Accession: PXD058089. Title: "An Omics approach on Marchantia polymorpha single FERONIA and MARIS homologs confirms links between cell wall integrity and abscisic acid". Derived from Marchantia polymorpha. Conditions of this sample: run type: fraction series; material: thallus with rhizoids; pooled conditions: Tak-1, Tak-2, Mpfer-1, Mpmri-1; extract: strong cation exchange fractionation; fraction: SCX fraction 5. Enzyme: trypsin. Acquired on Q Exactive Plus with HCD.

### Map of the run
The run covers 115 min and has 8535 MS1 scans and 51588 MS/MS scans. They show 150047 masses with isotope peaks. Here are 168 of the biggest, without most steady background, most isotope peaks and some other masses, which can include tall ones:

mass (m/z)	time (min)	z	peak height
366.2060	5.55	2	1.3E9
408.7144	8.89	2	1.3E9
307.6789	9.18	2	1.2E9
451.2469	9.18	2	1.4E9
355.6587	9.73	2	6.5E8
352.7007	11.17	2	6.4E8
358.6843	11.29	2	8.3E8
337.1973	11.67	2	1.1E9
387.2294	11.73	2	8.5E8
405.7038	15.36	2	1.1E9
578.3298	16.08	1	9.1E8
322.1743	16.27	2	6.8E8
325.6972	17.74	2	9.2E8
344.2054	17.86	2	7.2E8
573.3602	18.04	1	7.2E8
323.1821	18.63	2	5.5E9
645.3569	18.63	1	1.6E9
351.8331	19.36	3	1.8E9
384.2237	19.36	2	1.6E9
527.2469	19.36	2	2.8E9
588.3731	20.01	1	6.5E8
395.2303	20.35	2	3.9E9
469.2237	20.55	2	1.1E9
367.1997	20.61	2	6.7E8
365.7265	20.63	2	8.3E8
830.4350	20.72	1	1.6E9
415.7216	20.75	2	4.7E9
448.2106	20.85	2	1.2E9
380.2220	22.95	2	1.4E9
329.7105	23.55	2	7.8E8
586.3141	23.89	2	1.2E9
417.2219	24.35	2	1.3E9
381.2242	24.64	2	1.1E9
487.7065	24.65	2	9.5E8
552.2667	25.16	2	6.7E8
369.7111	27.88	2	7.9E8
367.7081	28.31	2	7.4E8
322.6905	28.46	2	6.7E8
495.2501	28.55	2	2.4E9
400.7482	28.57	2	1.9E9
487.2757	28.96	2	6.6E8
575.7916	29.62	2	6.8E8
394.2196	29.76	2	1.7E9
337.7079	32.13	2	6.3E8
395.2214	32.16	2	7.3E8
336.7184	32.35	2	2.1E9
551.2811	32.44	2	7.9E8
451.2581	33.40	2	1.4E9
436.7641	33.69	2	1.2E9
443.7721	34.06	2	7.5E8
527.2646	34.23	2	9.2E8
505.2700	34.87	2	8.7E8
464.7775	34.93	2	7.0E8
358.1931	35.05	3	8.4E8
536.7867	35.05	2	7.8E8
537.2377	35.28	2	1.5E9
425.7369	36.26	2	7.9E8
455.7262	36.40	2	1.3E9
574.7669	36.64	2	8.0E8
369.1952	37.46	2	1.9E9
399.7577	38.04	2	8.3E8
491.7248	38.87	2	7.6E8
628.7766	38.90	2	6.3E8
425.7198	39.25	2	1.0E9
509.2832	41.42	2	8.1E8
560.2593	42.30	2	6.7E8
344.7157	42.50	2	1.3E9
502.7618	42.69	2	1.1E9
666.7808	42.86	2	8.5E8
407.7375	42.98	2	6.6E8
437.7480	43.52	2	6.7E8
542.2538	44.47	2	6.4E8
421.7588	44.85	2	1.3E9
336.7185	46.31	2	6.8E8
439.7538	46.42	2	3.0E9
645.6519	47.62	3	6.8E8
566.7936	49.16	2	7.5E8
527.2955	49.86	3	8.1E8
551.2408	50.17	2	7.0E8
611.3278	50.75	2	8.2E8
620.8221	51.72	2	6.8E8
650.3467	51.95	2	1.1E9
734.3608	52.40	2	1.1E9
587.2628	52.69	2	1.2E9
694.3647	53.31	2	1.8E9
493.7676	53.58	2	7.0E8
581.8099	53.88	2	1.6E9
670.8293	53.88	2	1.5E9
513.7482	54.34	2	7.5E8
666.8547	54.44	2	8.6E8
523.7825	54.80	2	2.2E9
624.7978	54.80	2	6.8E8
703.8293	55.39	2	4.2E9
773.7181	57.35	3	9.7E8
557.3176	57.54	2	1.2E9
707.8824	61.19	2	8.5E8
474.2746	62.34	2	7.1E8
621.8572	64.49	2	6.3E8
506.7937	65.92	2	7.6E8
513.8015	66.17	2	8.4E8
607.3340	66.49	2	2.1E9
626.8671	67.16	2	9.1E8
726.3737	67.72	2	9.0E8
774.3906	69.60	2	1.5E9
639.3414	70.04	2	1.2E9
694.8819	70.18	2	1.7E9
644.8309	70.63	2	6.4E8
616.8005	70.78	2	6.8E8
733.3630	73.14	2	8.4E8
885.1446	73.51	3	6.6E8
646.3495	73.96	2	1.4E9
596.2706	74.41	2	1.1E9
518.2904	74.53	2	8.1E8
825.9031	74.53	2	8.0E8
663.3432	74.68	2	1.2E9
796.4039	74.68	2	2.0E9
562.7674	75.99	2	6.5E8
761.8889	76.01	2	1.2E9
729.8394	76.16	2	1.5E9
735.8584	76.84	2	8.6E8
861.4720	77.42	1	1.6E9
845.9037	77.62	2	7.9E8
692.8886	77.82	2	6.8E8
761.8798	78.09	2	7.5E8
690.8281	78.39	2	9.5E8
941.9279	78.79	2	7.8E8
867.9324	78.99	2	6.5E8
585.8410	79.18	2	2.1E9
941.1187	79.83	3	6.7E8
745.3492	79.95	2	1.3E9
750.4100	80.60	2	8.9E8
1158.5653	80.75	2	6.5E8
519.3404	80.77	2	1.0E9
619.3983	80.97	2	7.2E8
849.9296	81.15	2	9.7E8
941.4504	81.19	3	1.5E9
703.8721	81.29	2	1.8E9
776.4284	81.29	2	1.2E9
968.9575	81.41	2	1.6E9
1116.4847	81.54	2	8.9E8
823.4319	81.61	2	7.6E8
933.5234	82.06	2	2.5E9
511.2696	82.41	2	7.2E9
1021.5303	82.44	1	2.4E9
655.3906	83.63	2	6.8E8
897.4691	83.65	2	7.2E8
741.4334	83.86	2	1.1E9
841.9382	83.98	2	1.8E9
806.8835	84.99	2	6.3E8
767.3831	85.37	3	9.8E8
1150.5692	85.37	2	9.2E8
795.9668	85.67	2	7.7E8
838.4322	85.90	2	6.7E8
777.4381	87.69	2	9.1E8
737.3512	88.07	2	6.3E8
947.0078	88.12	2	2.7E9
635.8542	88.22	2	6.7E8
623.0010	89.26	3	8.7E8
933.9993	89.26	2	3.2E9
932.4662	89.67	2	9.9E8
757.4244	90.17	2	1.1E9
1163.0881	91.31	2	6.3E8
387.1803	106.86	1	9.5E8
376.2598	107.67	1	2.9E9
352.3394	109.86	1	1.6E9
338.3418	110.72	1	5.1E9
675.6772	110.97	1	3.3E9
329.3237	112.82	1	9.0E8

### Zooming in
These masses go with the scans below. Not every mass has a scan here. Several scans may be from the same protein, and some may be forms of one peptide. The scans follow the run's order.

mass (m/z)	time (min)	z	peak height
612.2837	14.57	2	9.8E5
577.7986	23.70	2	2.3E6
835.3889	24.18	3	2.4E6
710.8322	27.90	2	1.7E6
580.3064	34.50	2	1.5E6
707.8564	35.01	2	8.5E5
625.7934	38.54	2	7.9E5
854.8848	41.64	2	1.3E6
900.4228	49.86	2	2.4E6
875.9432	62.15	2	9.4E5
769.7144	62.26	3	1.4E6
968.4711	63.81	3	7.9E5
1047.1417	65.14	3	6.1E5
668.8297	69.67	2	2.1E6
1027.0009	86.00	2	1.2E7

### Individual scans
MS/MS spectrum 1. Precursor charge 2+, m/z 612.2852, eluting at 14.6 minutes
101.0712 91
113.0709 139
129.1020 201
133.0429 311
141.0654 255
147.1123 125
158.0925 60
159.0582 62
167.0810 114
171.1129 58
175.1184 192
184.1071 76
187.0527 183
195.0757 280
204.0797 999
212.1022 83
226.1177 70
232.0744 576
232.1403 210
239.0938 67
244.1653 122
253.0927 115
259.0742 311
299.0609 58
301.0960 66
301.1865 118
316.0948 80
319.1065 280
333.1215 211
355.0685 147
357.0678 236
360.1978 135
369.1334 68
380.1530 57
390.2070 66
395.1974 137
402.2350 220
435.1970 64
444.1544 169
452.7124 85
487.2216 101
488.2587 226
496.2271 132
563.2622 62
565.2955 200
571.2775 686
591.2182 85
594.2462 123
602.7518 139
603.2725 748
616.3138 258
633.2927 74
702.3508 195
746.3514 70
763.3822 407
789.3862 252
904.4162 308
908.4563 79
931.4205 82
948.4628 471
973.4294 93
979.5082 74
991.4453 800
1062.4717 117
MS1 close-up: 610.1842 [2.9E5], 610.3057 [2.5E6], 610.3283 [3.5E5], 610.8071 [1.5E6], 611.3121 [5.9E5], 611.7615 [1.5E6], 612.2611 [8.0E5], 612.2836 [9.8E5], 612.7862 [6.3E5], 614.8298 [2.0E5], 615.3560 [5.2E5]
Top candidate: QM(+15.99)GQFQQQGR
Conf.: very strong
Alternatives: none found
Protein: Uncharacterized protein (AXG93_2528s1720, A0A176WR87)
Assignments:
101.0712  a1
158.0925  y1-NH3
175.1184  y1
212.1022  b2-CH4SO
232.1403  y2
259.0742  b2-NH3
316.0948  b3-NH3
333.1215  b3
360.1978  y3
444.1544  b4-NH3
488.2587  y4
591.2182  b5-NH3
603.2725  prec-H2O^2
616.3138  y5
746.3514  y6-NH3
763.3822  y6
948.4628  y8

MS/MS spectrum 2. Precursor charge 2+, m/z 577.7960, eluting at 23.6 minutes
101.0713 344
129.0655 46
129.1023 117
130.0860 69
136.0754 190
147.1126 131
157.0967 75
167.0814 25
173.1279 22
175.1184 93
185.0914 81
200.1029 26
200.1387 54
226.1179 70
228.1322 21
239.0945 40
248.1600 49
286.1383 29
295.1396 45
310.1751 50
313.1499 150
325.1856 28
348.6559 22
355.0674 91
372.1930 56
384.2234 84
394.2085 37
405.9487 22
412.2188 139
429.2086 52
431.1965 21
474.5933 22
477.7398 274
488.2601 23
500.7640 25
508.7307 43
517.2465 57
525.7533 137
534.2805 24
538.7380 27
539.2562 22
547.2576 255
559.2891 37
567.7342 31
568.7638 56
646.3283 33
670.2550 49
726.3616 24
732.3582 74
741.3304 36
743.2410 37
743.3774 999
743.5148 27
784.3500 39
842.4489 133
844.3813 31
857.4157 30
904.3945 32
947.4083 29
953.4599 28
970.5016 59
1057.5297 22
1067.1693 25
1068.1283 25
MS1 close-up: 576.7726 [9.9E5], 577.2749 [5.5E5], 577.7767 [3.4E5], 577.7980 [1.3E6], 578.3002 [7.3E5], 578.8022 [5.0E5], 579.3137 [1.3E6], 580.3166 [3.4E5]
Top candidate: SPQVPSNAQAR
Conf.: strong
Alternatives: none found
Protein: Uncharacterized protein (AXG93_2528s1720, A0A176WR87)
Assignments:
101.0713  imm Q
157.0967  a2
167.0814  b2-H2O
175.1184  y1
185.0914  b2
295.1396  b3-H2O
313.1499  b3
325.1856  internal-PQV
372.1930  y7^2
384.2234  a4
394.2085  b4-H2O
412.2188  b4
534.2805  y10^2
559.2891  y5
646.3283  y6
743.3774  y7
842.4489  y8
970.5016  y9

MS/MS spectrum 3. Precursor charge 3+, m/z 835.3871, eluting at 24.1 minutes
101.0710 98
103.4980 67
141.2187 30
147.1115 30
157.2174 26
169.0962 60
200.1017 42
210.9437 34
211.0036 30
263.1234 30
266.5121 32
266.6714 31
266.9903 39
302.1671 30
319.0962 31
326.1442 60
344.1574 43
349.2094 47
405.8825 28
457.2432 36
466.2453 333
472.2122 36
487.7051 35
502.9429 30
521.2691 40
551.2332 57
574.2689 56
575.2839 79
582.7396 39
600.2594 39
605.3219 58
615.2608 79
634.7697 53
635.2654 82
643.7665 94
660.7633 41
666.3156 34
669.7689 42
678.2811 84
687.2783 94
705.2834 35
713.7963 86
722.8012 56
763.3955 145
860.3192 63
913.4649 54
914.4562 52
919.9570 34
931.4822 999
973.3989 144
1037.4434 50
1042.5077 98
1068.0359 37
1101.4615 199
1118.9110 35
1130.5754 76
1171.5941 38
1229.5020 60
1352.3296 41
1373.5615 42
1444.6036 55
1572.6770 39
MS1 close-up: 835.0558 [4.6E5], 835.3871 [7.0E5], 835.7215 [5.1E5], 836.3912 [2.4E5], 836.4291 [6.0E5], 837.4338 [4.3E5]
Top candidate: SSM(+15.99)QGSHELQQGSAQPAGTQQTTK with an M+1 precursor
Conf.: strong
Alternatives: none found
Protein: Uncharacterized protein (AXG93_2528s1720, A0A176WR87)
Assignments:
101.0710  imm Q
147.1115  y1
169.0962  internal-PA
200.1017  internal-AQ
344.1574  internal-QGSA
349.2094  y3
457.2432  y9-H2O^2
466.2453  y9^2
521.2691  y10-H2O^2
551.2332  b10^2
605.3219  y5
615.2608  b11^2
634.7697  b12-H2O^2
635.2654  b12-NH3^2
643.7665  b12^2
678.2811  b13-H2O^2
687.2783  b13^2
713.7963  b14-H2O^2
722.8012  b14^2
763.3955  y7
860.3192  b8
913.4649  y9-H2O
914.4562  y9-NH3
931.4822  y9
973.3989  b9
1042.5077  y10-NH3
1101.4615  b10
1130.5754  y11
1229.5020  b11
1373.5615  b13
1444.6036  b14
1572.6770  b15

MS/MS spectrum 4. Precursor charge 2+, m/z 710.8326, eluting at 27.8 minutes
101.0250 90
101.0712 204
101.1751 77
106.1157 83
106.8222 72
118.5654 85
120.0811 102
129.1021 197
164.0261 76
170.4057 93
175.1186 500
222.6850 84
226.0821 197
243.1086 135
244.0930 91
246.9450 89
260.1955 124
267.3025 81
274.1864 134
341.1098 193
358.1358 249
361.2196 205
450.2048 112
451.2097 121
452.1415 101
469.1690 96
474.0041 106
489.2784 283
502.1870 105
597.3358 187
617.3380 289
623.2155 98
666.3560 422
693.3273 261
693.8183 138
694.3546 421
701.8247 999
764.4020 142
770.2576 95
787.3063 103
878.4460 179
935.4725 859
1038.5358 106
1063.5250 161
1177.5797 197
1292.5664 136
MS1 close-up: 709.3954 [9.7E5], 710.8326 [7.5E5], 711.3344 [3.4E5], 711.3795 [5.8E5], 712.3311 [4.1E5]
Top candidate: QDNQGNFQQSVR
Conf.: very strong
Alternatives: none found
Protein: Uncharacterized protein (AXG93_2528s1720, A0A176WR87)
Assignments:
101.0712  a1
120.0811  imm F
175.1186  y1
226.0821  b2-H2O
243.1086  internal-NQ
244.0930  b2
274.1864  y2
341.1098  b3-NH3
358.1358  b3
361.2196  y3
469.1690  b4-NH3
489.2784  y4
617.3380  y5
701.8247  prec-H2O^2
764.4020  y6
787.3063  b7-NH3
878.4460  y7
935.4725  y8
1063.5250  y9
1177.5797  y10

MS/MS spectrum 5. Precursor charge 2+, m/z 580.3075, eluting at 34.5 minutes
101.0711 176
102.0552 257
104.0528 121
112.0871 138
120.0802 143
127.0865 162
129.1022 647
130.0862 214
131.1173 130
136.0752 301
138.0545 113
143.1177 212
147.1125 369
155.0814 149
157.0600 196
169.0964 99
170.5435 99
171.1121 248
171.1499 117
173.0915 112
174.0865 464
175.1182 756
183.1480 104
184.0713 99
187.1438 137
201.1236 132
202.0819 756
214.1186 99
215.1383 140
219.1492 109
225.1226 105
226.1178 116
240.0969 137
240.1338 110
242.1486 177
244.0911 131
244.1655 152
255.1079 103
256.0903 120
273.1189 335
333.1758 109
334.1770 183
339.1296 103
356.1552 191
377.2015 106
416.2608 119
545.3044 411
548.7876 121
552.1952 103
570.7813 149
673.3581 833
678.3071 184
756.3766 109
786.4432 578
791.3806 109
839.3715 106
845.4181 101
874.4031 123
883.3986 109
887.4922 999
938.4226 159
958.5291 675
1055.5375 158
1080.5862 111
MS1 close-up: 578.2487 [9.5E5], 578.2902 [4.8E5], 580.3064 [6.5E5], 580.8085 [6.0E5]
Top candidate: NSATLQEQIR
Conf.: very strong
Alternatives: none found
Protein: Uncharacterized protein (Mp_6g00820, A0AAF6BM69)
Assignments:
101.0711  imm Q
102.0552  imm E
112.0871  imm R-NH3
155.0814  internal-AT-H2O
173.0915  internal-AT
174.0865  a2
175.1182  y1
184.0713  b2-H2O
187.1438  internal-TL-CO
202.0819  b2
215.1383  internal-TL
242.1486  internal-LQ
255.1079  b3-H2O
256.0903  b3-NH3
273.1189  b3
356.1552  b4-H2O
416.2608  y3
545.3044  y4
673.3581  y5
786.4432  y6
887.4922  y7
958.5291  y8

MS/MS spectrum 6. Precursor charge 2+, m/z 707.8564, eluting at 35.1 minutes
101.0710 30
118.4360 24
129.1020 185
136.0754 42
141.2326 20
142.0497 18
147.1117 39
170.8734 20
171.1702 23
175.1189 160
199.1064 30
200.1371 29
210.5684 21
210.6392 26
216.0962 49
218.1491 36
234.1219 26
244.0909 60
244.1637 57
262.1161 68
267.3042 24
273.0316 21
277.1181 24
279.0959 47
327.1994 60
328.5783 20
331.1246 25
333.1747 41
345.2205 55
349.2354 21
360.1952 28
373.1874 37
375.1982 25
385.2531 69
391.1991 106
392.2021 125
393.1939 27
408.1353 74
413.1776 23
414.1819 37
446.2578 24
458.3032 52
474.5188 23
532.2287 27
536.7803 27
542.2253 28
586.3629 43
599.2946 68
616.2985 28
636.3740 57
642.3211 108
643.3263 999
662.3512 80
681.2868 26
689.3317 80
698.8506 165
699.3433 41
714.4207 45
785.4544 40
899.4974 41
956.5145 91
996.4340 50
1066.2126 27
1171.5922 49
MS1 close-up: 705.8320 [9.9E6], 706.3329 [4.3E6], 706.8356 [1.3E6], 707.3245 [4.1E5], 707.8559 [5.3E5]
Top candidate: QDSQGNAQQLGIR
Conf.: very strong
Alternatives: none found
Protein: Uncharacterized protein (AXG93_2528s1720, A0A176WR87)
Assignments:
101.0710  a1
175.1189  y1
216.0962  a2
244.0909  b2
331.1246  b3
345.2205  y3
458.3032  y4
586.3629  y5
698.8506  prec-H2O^2
699.3433  prec-NH3^2
714.4207  y6
785.4544  y7
899.4974  y8
956.5145  y9
1171.5922  y11

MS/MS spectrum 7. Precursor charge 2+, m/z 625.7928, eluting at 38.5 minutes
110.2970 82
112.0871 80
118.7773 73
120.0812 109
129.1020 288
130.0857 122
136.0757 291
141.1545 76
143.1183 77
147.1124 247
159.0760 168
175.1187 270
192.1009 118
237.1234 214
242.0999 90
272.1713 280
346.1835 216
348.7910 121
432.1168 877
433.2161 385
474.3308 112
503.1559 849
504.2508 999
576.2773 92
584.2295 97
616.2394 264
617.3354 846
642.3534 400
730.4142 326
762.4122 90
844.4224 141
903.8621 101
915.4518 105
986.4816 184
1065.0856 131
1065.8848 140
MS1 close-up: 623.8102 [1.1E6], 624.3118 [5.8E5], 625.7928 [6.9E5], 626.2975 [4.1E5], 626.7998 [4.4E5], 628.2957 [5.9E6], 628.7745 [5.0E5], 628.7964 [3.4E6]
Top candidate: no confident match

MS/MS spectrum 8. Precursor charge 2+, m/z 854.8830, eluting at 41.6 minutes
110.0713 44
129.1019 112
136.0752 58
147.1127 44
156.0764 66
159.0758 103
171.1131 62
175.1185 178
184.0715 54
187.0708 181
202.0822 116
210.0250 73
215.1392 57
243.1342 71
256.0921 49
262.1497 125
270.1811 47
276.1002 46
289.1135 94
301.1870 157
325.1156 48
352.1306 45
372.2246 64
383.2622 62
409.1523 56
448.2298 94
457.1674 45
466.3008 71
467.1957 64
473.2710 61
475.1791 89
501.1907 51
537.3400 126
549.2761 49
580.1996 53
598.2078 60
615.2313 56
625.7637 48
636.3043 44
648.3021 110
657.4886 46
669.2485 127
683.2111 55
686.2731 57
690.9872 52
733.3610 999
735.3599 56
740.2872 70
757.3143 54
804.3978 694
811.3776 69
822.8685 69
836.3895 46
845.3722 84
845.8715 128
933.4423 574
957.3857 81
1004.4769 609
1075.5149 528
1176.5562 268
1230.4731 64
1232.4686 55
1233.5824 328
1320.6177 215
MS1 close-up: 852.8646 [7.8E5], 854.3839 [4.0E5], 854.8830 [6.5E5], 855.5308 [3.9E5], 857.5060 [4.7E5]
Top candidate: GESNSGTAAEAPSTWSR with an M+1 precursor
Conf.: very strong
Alternatives: none found
Protein: Uncharacterized protein (AXG93_2528s1720, A0A176WR87)
Assignments:
159.0758  a2
175.1185  y1
184.0715  internal-SN-H2O
187.0708  b2
202.0822  internal-SN
256.0921  b3-H2O
262.1497  y2
289.1135  internal-SNS
448.2298  y3
457.1674  b5-H2O
475.1791  b5
549.2761  y4
615.2313  b7-H2O
636.3043  y5
686.2731  b8-H2O
733.3610  y6
757.3143  b9-H2O
804.3978  y7
845.3722  prec-H2O^2
845.8715  prec-NH3^2
933.4423  y8
957.3857  b11-H2O
1004.4769  y9
1075.5149  y10
1176.5562  y11
1233.5824  y12
1320.6177  y13

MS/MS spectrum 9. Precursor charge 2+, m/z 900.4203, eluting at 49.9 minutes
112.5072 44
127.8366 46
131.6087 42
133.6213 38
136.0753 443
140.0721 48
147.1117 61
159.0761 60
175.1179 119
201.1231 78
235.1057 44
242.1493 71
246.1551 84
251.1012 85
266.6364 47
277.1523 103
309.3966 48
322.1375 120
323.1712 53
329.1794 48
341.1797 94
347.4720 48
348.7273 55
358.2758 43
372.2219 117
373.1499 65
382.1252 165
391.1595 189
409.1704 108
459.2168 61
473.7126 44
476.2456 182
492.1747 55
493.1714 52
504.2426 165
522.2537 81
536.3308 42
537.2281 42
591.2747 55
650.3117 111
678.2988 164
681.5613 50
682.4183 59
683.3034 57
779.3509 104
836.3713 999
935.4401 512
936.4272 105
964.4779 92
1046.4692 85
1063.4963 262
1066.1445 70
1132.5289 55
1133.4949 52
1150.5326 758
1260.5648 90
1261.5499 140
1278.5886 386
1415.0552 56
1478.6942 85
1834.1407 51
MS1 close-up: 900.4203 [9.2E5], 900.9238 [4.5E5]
Top candidate: SAYSLQSQVGTSDTEAR
Conf.: very strong
Alternatives: none found
Protein: Uncharacterized protein (AXG93_2528s1720, A0A176WR87)
Assignments:
136.0753  imm Y
159.0761  b2
175.1179  y1
201.1231  internal-SL
235.1057  internal-AY
242.1493  internal-LQ
246.1551  y2
251.1012  internal-YS
322.1375  b3
329.1794  internal-SLQ
391.1595  b4-H2O
409.1704  b4
459.2168  y4-NH3
476.2456  y4
504.2426  b5-H2O
522.2537  b5
591.2747  y5
650.3117  b6
678.2988  y6
779.3509  y7
836.3713  y8
935.4401  y9
964.4779  b9
1046.4692  y10-NH3
1063.4963  y10
1132.5289  y11-H2O
1133.4949  y11-NH3
1150.5326  y11
1260.5648  y12-H2O
1261.5499  y12-NH3
1278.5886  y12
1478.6942  y14

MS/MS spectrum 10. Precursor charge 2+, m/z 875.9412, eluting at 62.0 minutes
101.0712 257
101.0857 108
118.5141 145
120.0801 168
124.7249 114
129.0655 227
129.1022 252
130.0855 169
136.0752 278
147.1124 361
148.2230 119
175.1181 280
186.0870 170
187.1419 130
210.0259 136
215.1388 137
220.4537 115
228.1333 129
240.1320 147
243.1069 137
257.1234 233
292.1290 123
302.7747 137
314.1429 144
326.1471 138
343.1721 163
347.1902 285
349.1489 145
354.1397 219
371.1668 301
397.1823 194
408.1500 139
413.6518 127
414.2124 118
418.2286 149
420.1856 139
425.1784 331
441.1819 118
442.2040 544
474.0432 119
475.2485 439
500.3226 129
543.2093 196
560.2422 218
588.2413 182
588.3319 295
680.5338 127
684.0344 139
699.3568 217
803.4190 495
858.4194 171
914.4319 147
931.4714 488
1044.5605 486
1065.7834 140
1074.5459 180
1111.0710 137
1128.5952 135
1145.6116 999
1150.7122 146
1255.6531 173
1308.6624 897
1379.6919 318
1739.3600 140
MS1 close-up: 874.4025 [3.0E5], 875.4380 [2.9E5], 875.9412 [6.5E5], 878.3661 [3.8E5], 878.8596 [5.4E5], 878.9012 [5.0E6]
Top candidate: AGQNAYTLQSQLGAAEK with an M+1 precursor
Conf.: very strong
Alternatives: none found
Protein: Uncharacterized protein (AXG93_2528s1720, A0A176WR87)
Assignments:
101.0712  a2
129.0655  b2
129.1022  y1-H2O
130.0855  y1-NH3
136.0752  imm Y
147.1124  y1
186.0870  internal-GQ
187.1419  internal-TL-CO
215.1388  internal-TL
243.1069  internal-QN
257.1234  b3
314.1429  internal-QNA
343.1721  a4
347.1902  y3
349.1489  internal-NAY
354.1397  b4-NH3
371.1668  b4
418.2286  y4
425.1784  b5-NH3
442.2040  b5
475.2485  y5
588.2413  b6-NH3
588.3319  y6
699.3568  y7-NH3
803.4190  y8
931.4714  y9
1044.5605  y10
1128.5952  y11-NH3
1145.6116  y11
1308.6624  y12
1379.6919  y13

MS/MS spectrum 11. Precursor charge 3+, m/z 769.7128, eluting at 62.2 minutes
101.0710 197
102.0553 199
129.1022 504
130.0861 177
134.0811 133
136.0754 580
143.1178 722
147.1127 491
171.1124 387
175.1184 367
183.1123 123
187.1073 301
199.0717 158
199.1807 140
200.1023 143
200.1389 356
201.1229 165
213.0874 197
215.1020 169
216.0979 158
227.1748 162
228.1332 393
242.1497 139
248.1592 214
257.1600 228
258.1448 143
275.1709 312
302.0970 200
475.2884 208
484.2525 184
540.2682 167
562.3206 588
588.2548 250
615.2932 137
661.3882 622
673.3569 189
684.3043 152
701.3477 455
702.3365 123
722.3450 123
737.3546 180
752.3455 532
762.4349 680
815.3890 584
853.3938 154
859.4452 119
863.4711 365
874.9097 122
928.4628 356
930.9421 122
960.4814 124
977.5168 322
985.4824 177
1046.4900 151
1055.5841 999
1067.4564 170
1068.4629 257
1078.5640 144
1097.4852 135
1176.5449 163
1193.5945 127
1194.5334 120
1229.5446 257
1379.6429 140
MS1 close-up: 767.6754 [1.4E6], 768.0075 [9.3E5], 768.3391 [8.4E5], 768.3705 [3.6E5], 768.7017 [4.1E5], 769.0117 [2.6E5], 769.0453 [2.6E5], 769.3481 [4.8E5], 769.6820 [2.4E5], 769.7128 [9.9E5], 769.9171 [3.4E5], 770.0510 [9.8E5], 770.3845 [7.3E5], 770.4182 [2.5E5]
Top candidate: KDTDQINLGEDTNTTVSSIQK
Conf.: very strong
Alternatives: none found
Protein: Uncharacterized protein (AXG93_2528s1720, A0A176WR87)
Assignments:
101.0710  imm Q
102.0553  imm E
129.1022  y1-H2O
130.0861  y1-NH3
147.1127  y1
257.1600  y2-H2O
258.1448  y2-NH3
275.1709  y2
302.0970  internal-GED
475.2884  y4
484.2525  b9-H2O^2
562.3206  y5
588.2548  b5
615.2932  b11^2
661.3882  y6
701.3477  b6
762.4349  y7
815.3890  b7
863.4711  y8
928.4628  b8
960.4814  y9-NH3
977.5168  y9
985.4824  b9
1078.5640  y10
1193.5945  y11
1229.5446  b11
1379.6429  y13

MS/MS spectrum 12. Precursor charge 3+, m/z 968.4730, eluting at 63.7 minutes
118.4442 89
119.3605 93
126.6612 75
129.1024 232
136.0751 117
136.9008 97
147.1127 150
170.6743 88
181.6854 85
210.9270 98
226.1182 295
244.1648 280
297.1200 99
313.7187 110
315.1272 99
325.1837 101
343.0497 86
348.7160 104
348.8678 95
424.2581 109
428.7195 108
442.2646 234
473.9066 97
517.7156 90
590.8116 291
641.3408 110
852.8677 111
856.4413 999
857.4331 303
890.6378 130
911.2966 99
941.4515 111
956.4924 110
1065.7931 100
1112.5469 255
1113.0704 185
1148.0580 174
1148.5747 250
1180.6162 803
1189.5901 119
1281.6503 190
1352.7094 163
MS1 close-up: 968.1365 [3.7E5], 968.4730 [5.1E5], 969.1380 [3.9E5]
Top candidate: GSTSQM(+15.99)ASQLGYHSVATPQVPSTEPTPK with an M+1 precursor
Conf.: strong
Alternatives: none found
Protein: Uncharacterized protein (AXG93_2528s1720, A0A176WR87)
Assignments:
129.1024  y1-H2O
136.0751  imm Y
147.1127  y1
226.1182  internal-PQ
244.1648  y2
315.1272  b4-H2O
325.1837  internal-PQV
424.2581  y4-H2O
428.7195  y8^2
442.2646  y4
590.8116  y11^2
641.3408  y12^2
856.4413  y8
1112.5469  y21^2
1180.6162  y11
1281.6503  y12
1352.7094  y13

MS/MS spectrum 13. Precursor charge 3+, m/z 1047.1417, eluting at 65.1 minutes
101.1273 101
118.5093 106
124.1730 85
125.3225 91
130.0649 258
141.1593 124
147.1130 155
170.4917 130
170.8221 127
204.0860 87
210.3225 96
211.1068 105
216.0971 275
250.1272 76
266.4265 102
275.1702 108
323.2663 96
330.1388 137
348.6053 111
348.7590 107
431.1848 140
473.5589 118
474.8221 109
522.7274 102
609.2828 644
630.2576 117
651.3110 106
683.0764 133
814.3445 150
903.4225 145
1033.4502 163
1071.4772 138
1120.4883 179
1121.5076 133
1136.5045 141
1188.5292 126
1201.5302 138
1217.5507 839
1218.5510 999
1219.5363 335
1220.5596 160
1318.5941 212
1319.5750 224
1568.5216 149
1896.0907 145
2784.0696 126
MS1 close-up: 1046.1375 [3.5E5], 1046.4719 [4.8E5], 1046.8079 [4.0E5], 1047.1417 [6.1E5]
Top candidate: SQNTSNSLQQTNQSNWTPSGNNAESWQK with an M+3 precursor
Conf.: strong
Alternatives: none found
Protein: Uncharacterized protein (AXG93_2528s1720, A0A176WR87)
Assignments:
147.1130  y1
216.0971  b2
275.1702  y2
330.1388  b3
431.1848  b4
609.2828  y11^2
1033.4502  y9
1071.4772  b10-NH3
1120.4883  y10
1217.5507  y11
1218.5510  y11 13C
1318.5941  y12

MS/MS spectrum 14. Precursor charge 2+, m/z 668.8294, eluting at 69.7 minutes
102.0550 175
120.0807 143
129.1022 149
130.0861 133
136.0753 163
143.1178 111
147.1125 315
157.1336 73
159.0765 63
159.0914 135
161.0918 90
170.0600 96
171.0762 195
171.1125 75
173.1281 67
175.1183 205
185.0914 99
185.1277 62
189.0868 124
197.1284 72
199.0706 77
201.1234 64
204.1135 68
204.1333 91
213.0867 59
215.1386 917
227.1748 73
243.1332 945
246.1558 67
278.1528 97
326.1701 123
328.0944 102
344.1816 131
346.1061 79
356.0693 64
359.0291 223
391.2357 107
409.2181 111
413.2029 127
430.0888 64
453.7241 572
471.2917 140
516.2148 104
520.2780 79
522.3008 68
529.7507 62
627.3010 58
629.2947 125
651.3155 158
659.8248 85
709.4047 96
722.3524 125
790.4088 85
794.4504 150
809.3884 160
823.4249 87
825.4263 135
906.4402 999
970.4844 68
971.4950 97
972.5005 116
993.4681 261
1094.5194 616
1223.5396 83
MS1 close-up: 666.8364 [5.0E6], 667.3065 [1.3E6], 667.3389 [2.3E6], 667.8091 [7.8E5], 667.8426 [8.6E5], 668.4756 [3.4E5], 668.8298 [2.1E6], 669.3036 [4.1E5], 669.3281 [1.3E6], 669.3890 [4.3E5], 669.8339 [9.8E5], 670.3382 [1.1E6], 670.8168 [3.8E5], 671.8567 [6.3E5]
Top candidate: LETSPSAMELMK
Conf.: very strong
Alternatives: none found
Protein: Uncharacterized protein (AXG93_2528s1720, A0A176WR87)
Assignments:
102.0550  imm E
129.1022  y1-H2O
130.0861  y1-NH3
147.1125  y1
159.0765  internal-SA
161.0918  internal-TS-CO
171.0762  internal-TS-H2O
185.0914  internal-SP
189.0868  internal-TS
215.1386  a2
243.1332  b2
278.1528  y2
326.1701  b3-H2O
344.1816  b3
391.2357  y3
413.2029  b4-H2O
453.7241  y8^2
516.2148  internal-PSAME
520.2780  y4
629.2947  internal-PSAMEL
651.3155  y5
659.8248  prec-H2O^2
722.3524  y6
809.3884  y7
906.4402  y8
993.4681  y9
1094.5194  y10

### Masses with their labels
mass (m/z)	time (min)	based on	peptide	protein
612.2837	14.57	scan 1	QM(+15.99)GQFQQQGR	Uncharacterized protein (A0A176WR87)
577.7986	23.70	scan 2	SPQVPSNAQAR	Uncharacterized protein (A0A176WR87)
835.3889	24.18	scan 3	SSM(+15.99)QGSHELQQGSAQPAGTQQTTK with an M+1 precursor	Uncharacterized protein (A0A176WR87)
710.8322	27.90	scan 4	QDNQGNFQQSVR	Uncharacterized protein (A0A176WR87)
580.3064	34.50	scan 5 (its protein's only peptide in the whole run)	NSATLQEQIR	Uncharacterized protein (A0AAF6BM69) (rests on one peptide)
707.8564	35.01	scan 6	QDSQGNAQQLGIR	Uncharacterized protein (A0A176WR87)
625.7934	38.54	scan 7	no label	-
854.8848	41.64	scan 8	GESNSGTAAEAPSTWSR with an M+1 precursor	Uncharacterized protein (A0A176WR87)
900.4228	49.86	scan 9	SAYSLQSQVGTSDTEAR	Uncharacterized protein (A0A176WR87)
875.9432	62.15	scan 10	AGQNAYTLQSQLGAAEK with an M+1 precursor	Uncharacterized protein (A0A176WR87)
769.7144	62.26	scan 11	KDTDQINLGEDTNTTVSSIQK	Uncharacterized protein (A0A176WR87)
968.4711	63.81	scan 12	GSTSQM(+15.99)ASQLGYHSVATPQVPSTEPTPK with an M+1 precursor	Uncharacterized protein (A0A176WR87)
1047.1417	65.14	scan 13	SQNTSNSLQQTNQSNWTPSGNNAESWQK with an M+3 precursor	Uncharacterized protein (A0A176WR87)
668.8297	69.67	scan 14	LETSPSAMELMK	Uncharacterized protein (A0A176WR87)
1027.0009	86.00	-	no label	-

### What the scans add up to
- Scans 1, 2, 3, 4, 6, 8, 9, 10, 11, 12, 13 and 14: 12 peptides of Uncharacterized protein (AXG93_2528s1720, A0A176WR87). These scans cover residues 219-246, 669-679, 846-869, 1116-1132, 1135-1151, 1376-1403, 1523-1539, 1704-1724, 2584-2595, 2623-2635, 2705-2714 and 3128-3139 of its 3195 residues.